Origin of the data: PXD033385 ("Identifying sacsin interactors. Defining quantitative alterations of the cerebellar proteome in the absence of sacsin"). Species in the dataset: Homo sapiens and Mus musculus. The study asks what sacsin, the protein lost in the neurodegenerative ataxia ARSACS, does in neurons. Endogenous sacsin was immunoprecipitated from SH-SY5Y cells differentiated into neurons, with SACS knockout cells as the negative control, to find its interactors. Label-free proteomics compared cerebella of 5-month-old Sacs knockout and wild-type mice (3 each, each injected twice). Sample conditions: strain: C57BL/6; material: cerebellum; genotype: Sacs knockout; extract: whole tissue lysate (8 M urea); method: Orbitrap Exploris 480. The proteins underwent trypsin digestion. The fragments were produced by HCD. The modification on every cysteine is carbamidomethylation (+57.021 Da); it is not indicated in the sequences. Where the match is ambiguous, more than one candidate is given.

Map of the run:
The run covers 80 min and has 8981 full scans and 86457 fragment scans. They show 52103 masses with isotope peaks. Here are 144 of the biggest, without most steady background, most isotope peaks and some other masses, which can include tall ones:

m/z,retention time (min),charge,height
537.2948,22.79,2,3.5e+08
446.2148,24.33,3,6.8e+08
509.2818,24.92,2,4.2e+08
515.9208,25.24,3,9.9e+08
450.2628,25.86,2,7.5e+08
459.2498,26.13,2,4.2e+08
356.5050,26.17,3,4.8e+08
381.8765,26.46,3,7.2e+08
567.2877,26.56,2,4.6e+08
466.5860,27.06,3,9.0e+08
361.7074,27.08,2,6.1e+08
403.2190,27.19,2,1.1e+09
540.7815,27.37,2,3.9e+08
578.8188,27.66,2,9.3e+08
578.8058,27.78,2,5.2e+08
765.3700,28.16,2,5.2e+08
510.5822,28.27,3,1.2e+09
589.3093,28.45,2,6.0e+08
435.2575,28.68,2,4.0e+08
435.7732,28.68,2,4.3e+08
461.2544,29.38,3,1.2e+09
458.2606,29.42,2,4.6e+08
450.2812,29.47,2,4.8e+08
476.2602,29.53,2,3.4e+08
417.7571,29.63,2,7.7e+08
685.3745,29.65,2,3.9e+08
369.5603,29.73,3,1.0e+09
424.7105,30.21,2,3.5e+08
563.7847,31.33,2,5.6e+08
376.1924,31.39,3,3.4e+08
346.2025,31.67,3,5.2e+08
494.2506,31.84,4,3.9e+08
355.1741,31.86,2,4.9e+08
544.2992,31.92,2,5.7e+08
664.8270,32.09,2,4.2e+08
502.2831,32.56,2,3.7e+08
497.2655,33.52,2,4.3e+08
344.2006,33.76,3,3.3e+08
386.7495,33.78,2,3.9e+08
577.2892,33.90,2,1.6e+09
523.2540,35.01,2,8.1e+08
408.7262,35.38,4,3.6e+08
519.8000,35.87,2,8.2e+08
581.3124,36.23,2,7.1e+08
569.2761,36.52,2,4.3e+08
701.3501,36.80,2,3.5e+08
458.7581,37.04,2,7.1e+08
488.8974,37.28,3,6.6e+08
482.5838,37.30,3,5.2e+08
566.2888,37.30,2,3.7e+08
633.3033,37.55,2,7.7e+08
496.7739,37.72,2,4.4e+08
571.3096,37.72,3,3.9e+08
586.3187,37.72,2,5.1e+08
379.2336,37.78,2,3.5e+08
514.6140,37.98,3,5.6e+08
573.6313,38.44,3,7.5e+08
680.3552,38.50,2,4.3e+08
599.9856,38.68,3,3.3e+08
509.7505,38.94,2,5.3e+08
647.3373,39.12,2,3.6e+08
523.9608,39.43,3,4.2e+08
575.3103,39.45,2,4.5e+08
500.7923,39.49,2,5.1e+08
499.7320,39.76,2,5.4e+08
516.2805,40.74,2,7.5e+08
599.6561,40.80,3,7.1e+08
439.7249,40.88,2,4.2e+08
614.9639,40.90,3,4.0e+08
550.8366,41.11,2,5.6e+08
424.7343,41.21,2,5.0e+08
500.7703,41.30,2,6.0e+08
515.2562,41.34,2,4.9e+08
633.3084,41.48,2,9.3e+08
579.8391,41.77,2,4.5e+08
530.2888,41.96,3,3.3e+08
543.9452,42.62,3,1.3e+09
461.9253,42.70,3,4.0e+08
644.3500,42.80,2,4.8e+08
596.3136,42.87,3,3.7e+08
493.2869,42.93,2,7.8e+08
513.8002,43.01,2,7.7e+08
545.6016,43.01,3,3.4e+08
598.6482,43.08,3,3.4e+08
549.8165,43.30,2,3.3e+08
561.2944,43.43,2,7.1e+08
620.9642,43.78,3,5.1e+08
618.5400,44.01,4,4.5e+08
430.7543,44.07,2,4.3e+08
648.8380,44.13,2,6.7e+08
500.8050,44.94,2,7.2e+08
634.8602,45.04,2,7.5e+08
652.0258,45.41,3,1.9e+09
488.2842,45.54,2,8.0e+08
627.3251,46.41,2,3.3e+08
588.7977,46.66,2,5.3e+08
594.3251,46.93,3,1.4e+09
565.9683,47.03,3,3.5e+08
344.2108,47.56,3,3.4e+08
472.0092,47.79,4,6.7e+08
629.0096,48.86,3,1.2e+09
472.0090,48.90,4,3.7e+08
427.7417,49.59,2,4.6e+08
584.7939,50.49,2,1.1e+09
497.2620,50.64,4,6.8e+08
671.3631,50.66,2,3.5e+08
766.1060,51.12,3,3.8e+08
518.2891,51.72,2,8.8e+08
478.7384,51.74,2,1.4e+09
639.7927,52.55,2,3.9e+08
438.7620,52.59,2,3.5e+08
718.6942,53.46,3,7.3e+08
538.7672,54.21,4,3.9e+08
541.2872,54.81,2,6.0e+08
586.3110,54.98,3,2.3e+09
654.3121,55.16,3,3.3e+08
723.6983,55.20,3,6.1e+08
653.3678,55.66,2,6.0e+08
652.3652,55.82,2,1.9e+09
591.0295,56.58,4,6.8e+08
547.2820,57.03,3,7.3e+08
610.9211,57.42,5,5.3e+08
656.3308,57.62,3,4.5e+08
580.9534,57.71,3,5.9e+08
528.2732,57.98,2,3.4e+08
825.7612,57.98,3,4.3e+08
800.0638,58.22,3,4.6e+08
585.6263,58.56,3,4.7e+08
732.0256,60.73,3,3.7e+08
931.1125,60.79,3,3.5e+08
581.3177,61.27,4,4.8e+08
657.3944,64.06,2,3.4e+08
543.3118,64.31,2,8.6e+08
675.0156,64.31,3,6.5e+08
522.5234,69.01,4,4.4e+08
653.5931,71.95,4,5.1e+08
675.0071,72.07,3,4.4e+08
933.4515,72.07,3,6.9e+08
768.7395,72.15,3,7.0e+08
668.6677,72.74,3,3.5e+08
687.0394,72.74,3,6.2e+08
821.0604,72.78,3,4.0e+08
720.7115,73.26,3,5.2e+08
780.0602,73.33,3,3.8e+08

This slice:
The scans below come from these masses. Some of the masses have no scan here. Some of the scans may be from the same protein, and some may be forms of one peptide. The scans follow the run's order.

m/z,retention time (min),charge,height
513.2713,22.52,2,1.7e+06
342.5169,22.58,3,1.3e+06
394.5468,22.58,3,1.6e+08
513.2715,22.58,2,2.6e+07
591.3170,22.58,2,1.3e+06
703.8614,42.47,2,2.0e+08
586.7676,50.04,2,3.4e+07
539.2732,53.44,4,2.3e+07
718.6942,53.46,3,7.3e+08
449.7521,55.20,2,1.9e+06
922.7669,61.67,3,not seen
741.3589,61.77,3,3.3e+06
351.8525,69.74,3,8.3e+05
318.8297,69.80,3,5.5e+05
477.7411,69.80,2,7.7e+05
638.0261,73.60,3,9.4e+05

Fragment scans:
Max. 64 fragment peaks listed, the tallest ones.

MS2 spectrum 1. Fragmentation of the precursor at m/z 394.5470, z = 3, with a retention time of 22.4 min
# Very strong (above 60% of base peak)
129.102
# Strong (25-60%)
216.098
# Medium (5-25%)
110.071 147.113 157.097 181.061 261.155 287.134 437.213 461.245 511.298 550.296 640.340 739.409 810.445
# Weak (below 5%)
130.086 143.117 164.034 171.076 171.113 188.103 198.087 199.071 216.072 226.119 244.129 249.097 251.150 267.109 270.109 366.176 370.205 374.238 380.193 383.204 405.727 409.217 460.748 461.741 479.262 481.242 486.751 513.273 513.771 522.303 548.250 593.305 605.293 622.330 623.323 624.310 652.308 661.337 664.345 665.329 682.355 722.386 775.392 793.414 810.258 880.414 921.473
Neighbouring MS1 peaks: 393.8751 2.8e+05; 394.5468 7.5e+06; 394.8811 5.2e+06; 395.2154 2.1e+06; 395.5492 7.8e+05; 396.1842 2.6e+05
Top candidate: GVSQAVEHINK
Posterior probability: 99%
Fragment assignments:
imm(H) 110.071
a2 129.102
y1-NH3 130.086
int(AV-CO) 143.117
y1 147.113
b2 157.097
int(AV) 171.113
int(SQ-CO) 188.103
int(SQ-H2O) 198.087
int(SQ) 216.098
b3-H2O 226.119
b3 244.129
int(EH-H2O) 249.097
int(HI) 251.150
y2 261.155
int(EH) 267.109
int(SQA) 287.134
int(VEH) 366.176
y6^2+ 370.205
y3 374.238
int(EHI) 380.193
y7^2+ 405.727
int(AVEH) 437.213
y8-H2O^2+ 460.748
b9^2+ 461.245
int(VEHI) 479.262
y4 511.298
y9^2+ 513.273
y9^2+ M+1 513.771
y5-H2O 622.330
y5 640.340
y6-NH3 722.386
y6 739.409
y7-NH3 793.414
y7 810.445
b9 921.473

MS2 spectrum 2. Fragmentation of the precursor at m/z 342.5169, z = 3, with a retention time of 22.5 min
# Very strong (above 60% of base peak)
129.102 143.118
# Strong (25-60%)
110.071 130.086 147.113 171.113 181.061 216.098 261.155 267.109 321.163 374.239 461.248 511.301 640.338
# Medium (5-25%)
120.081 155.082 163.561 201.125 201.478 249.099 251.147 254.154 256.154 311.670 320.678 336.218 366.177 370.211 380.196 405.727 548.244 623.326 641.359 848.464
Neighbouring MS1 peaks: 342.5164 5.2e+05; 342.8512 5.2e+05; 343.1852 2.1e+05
Against scan 1, this peptide measures about 156.09 Da lighter. The two peak together, so the shorter may have broken off the longer in the ion source. The peaks in common include that scan's y1, y2, y3, y4, y5, y6^2+ and y7^2+.
Top candidate: SQAVEHINK
Posterior probability: 99%
Fragment assignments:
imm(H) 110.071
y1-H2O 129.102
y1-NH3 130.086
int(AV-CO) 143.118
y1 147.113
int(AV) 171.113
b2 216.098
int(EH-H2O) 249.099
y4^2+ 256.154
y2 261.155
int(EH) 267.109
y5-H2O^2+ 311.670
y5^2+ 320.678
int(VEH) 366.177
y6^2+ 370.211
y3 374.239
int(EHI) 380.196
y7^2+ 405.727
y8-NH3^2+ 461.248
y4 511.301
y5-NH3 623.326
y5 640.338

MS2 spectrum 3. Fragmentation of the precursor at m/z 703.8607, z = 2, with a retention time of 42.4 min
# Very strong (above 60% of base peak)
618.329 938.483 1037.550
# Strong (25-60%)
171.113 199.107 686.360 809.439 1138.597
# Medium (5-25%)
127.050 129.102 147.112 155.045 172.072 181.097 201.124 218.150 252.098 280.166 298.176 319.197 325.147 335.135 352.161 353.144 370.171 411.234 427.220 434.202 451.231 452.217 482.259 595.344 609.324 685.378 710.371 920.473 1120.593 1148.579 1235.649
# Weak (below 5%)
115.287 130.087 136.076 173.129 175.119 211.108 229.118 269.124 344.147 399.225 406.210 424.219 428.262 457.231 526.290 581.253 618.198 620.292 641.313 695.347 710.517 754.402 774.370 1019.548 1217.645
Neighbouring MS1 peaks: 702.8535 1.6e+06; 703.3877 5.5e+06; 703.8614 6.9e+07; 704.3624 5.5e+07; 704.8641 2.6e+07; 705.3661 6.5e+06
Top candidate: GNPTVEVDLYTAK
Posterior probability: 99%
Fragment assignments:
y1-H2O 129.102
y1-NH3 130.087
imm(Y) 136.076
y1 147.112
b2-NH3 155.045
int(PT-CO) 171.113
b2 172.072
int(PT-H2O) 181.097
int(PT) 199.107
y2-NH3 201.124
int(VE-H2O) 211.108
y2 218.150
int(VE) 229.118
b3-NH3 252.098
b3 269.124
int(PTV-H2O) 280.166
int(PTV) 298.176
y3 319.197
int(EVD) 344.147
b4-H2O 352.161
b4-NH3 353.144
b4 370.171
int(PTVE) 427.220
b5-H2O 451.231
b5-NH3 452.217
int(EVDL) 457.231
y4 482.259
int(PTVEV) 526.290
b6-NH3 581.253
y5 595.344
y11-H2O^2+ 609.324
y11^2+ 618.329
int(PTVEVD) 641.313
parent-NH3^2+ 695.347
y6 710.371
y7 809.439
y8-H2O 920.473
y8 938.483
y9-H2O 1019.548
y9 1037.550
y10-H2O 1120.593
y10 1138.597
y11-H2O 1217.645
y11 1235.649

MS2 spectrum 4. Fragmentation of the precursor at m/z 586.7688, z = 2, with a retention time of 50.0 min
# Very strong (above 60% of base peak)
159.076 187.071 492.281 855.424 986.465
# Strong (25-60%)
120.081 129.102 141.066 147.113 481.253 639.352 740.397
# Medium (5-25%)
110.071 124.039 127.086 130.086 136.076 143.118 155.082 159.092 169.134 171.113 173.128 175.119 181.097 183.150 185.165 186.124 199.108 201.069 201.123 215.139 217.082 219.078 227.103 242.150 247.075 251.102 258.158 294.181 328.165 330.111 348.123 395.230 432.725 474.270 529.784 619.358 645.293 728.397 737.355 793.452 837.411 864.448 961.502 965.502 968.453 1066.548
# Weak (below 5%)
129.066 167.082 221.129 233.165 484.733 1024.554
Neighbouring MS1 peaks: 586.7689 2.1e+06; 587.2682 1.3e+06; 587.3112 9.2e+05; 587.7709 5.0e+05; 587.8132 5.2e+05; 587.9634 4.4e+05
Top candidate: GEMDTFPTFK
Posterior probability: 99%
Fragment assignments:
imm(F) 120.081
y1-H2O 129.102
y1-NH3 130.086
y1 147.113
a2 159.076
int(PT-CO) 171.113
int(PT-H2O) 181.097
b2 187.071
int(PT) 199.108
int(DT) 217.082
int(MD-CO) 219.078
int(MD) 247.075
y2 294.181
int(MDT-H2O) 330.111
int(MDT) 348.123
y3 395.230
y4-H2O 474.270
y8-H2O^2+ 484.733
y4 492.281
y5 639.352
y6 740.397
y7-H2O 837.411
y7 855.424
y8-H2O 968.453
y8 986.465

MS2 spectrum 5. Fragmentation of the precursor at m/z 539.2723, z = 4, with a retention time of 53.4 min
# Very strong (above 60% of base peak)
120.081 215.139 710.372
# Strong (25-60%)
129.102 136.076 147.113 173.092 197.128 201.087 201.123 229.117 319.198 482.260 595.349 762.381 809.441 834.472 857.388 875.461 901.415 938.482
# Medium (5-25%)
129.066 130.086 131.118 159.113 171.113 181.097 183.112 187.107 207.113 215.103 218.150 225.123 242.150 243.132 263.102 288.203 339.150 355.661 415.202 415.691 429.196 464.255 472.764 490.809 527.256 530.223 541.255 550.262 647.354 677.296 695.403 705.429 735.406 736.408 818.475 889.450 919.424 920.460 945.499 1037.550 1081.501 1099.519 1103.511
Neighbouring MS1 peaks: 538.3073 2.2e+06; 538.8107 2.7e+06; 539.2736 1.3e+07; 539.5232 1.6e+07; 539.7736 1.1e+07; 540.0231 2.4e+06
Against scan 3, the neutral mass is about 747.35 Da heavier. The peaks in common include scan 3's y2, y3, y4, y5, y6, y7, y8 and y9. Shifted by that mass: scan 3's b2 to 919.424 (b8 here).
Top candidate: EIFDSRGNPTVEVDLYTAK
Posterior probability: 99%
Fragment assignments:
imm(F) 120.081
y1-H2O 129.102
y1-NH3 130.086
imm(Y) 136.076
y1 147.113
int(TA) 173.092
int(VD-CO) 187.107
y2-NH3 201.123
int(VD) 215.103
a2 215.139
y2 218.150
b2-H2O 225.123
int(VE) 229.117
b2 243.132
int(FD) 263.102
y3 319.198
int(SRGN) 415.202
y4-H2O 464.255
y4 482.260
b10-H2O^2+ 550.262
y5 595.349
y6 710.372
y7 809.441
b8-H2O 901.415
b8 919.424
y8 938.482
y9 1037.550
b10-H2O 1099.519

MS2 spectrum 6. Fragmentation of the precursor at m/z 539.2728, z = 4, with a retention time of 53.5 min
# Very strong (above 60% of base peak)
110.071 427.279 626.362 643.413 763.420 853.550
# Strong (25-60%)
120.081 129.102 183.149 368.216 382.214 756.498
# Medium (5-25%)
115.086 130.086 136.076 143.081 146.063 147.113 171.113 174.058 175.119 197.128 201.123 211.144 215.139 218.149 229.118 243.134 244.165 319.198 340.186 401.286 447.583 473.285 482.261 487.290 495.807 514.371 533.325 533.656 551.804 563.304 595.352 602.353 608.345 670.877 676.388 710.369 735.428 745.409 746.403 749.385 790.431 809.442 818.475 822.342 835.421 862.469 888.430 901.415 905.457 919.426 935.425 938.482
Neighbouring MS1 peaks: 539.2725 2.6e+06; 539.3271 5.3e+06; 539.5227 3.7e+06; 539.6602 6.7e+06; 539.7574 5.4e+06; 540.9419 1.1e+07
Same precursor as scan 5 and at about the same time. Recurring here: that scan's b8, y1, y2, y3, y4, y6, y7 and y8.
Top candidate: EIFDSRGNPTVEVDLYTAK
Posterior probability: 99%
Fragment assignments:
imm(F) 120.081
y1-H2O 129.102
y1-NH3 130.086
imm(Y) 136.076
y1 147.113
y2-NH3 201.123
a2 215.139
y2 218.149
b2 243.134
y3 319.198
y4 482.261
y6 710.369
y7 809.442
b8-H2O 901.415
b8 919.426
y8 938.482

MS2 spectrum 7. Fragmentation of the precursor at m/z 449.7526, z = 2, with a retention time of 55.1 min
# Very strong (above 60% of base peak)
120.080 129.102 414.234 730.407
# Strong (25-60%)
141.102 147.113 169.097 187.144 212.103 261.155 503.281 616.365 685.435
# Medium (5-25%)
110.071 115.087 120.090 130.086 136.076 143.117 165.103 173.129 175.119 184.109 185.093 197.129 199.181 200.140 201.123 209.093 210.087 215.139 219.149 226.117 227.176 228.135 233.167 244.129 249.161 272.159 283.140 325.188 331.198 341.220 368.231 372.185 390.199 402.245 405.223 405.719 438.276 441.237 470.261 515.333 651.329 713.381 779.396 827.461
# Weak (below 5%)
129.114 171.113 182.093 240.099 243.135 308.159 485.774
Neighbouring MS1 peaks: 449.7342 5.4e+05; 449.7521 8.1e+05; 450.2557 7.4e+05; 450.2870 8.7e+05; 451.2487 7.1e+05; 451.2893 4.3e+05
Top candidate: APNILENK
Posterior probability: 99%
Fragment assignments:
y1-H2O 129.102
y1-NH3 130.086
a2 141.102
y1 147.113
b2 169.097
int(PN-CO) 184.109
int(IL-CO) 199.181
int(NI-CO) 200.140
int(PN) 212.103
int(LE-CO) 215.139
int(IL) 227.176
int(NI) 228.135
int(LE) 243.135
y2-NH3 244.129
y2 261.155
b3 283.140
int(PNI) 325.188
int(NIL) 341.220
y3-H2O 372.185
y3 390.199
y7-NH3^2+ 405.719
y7^2+ 414.234
parent-NH3^2+ 441.237
int(NILE) 470.261
y4 503.281
y5 616.365
y6-NH3 713.381
y6 730.407
y7 827.461

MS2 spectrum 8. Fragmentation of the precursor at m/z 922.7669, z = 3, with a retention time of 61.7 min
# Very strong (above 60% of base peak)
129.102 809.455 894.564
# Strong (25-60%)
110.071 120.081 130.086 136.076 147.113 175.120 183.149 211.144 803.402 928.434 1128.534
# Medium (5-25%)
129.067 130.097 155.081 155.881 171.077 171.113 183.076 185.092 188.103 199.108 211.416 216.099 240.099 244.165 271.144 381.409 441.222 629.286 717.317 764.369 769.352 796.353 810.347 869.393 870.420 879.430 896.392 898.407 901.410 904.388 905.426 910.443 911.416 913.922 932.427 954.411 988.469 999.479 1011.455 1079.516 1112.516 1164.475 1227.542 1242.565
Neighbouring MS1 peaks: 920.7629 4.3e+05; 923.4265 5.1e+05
Top candidate: unassigned

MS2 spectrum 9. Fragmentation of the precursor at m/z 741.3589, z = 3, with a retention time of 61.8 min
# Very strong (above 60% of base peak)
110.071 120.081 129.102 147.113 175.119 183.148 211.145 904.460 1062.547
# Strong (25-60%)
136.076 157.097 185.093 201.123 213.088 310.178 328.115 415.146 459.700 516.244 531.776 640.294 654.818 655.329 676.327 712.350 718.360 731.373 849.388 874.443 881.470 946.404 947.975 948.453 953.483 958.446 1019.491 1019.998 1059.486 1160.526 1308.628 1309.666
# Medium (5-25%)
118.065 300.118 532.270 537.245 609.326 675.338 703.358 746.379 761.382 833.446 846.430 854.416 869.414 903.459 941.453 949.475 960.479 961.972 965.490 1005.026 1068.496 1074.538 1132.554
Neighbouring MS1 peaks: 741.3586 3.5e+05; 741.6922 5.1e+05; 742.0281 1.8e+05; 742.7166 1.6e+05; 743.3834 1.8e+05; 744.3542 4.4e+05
Top candidate: SPDDPS(+27.99)RYITPDQLADLYK
Posterior probability: 65%
Alternatives: SPDDPSRYIT(+27.99)PDQLADLYK (20%)
Fragment assignments under the best match:
y1-H2O 129.102
imm(Y) 136.076
y1 147.113
a2 157.097
b2 185.093
b3 300.118
y2 310.178
int(PDD) 328.115
b4 415.146
y9^2+ 531.776
y5 609.326
int(PDQLAD) 640.294
y18^3+ 712.350
int(PS(+27.99)RYIT) 746.379
y7-NH3 833.446
y15^2+ 904.460
b8 946.404
y8-NH3 948.453
y16-NH3^2+ 953.483
y16^2+ 961.972
y8 965.490
y17^2+ 1019.491
y17^2+ M+1 1019.998
b9 1059.486
y9 1062.547
b10 1160.526

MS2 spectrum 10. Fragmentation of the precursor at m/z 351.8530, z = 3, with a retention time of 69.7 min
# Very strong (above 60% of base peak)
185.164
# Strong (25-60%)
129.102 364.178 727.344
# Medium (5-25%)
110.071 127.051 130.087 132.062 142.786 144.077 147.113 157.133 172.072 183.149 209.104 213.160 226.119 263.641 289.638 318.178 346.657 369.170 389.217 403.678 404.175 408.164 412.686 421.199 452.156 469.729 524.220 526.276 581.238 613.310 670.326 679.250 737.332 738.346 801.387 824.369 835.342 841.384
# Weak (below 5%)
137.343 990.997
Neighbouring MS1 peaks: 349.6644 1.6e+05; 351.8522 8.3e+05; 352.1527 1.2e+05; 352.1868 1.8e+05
Top candidate: VINGGSHAGNK
Posterior probability: 99%
Fragment assignments:
imm(H) 110.071
y1-H2O 129.102
y1-NH3 130.087
int(NG-CO) 144.077
y1 147.113
int(NG) 172.072
a2 185.164
int(HA) 209.104
b2 213.160
y5^2+ 263.641
y3 318.178
y8^2+ 364.178
y4 389.217
y9-NH3^2+ 412.686
y9^2+ 421.199
y5 526.276
y6 613.310
y7 670.326
y8 727.344
y9-NH3 824.369
y9 841.384

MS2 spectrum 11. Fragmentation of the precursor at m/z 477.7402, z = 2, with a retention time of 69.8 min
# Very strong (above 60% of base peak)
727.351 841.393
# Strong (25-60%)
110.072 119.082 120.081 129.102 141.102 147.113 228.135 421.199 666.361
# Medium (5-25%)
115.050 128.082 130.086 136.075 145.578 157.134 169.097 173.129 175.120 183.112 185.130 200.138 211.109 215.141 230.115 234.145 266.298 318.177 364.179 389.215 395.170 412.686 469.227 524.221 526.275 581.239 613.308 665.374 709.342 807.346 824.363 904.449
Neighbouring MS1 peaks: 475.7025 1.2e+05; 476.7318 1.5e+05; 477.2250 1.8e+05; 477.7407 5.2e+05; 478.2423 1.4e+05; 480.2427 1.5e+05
Relative to scan 10, the neutral mass is about 99.07 Da lighter. Recurring here: that scan's y3, y4, y5, y6, y8, y8^2+, y9 and y9^2+.
Top candidate: INGGSHAGNK
Posterior probability: 99%
Fragment assignments:
imm(H) 110.072
int(GG) 115.050
y1-H2O 129.102
y1-NH3 130.086
y1 147.113
a2 200.138
b2-NH3 211.109
b2 228.135
y3 318.177
y8^2+ 364.179
y4 389.215
y9-NH3^2+ 412.686
y9^2+ 421.199
parent-NH3^2+ 469.227
y5 526.275
y6 613.308
y8-H2O 709.342
y8 727.351
y9-NH3 824.363
y9 841.393

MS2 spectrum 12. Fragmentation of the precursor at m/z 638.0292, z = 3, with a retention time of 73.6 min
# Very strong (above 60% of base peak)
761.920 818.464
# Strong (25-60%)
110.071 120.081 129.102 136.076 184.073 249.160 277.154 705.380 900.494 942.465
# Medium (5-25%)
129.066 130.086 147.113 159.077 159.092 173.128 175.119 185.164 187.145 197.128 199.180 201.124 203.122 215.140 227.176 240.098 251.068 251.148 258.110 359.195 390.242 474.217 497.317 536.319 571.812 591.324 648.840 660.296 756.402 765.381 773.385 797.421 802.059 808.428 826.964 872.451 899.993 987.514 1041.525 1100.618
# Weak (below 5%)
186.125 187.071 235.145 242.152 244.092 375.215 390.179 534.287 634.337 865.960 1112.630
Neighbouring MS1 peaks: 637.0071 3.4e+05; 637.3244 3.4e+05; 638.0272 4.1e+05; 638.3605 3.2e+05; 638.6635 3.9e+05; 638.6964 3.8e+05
Top candidate: LYLILDFLRGGDLFTR
Posterior probability: 99%
Fragment assignments:
imm(F) 120.081
imm(Y) 136.076
y1 175.119
int(LI-CO) 199.180
int(LI) 227.176
a2 249.160
b2 277.154
b3 390.242
y4 536.319
y10^2+ 591.324
y11^2+ 648.840
y12^2+ 705.380
y13^2+ 761.920
y7 765.381
y14^2+ 818.464
y15^2+ 899.993
y15^2+ M+1 900.494

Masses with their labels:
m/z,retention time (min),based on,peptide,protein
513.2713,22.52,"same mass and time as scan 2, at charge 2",SQAVEHINK,Eno1
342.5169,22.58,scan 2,SQAVEHINK,Eno1
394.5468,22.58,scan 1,GVSQAVEHINK,Eno1
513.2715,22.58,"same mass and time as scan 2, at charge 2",SQAVEHINK,Eno1
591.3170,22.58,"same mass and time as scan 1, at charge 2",GVSQAVEHINK,Eno1
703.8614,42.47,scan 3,GNPTVEVDLYTAK,Eno1 (or a close relative)
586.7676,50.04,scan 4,GEMDTFPTFK,Atp5pf
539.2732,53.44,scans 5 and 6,EIFDSRGNPTVEVDLYTAK,Eno1
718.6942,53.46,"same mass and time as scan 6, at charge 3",EIFDSRGNPTVEVDLYTAK,Eno1
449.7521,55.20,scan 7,APNILENK,Eno1
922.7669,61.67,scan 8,no label,-
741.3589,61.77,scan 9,SPDDPS(+27.99)RYITPDQLADLYK (site uncertain),Eno1
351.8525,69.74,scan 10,VINGGSHAGNK,Eno1 (or a close relative)
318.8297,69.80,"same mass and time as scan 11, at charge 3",INGGSHAGNK,Eno1 (or a close relative)
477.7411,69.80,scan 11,INGGSHAGNK,Eno1 (or a close relative)
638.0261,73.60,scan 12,LYLILDFLRGGDLFTR,Rps6ka1 (or a close relative)

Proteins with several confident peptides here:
- Scans 1, 2, 3, 5, 6, 7, 9, 10 and 11: 8 peptides of Alpha-enolase (Eno1, P17182). These scans cover residues 10-28, 61-71, 152-162, 214-221 and 263-281 of its 434 residues. 3 of the peptides could also come from a close relative.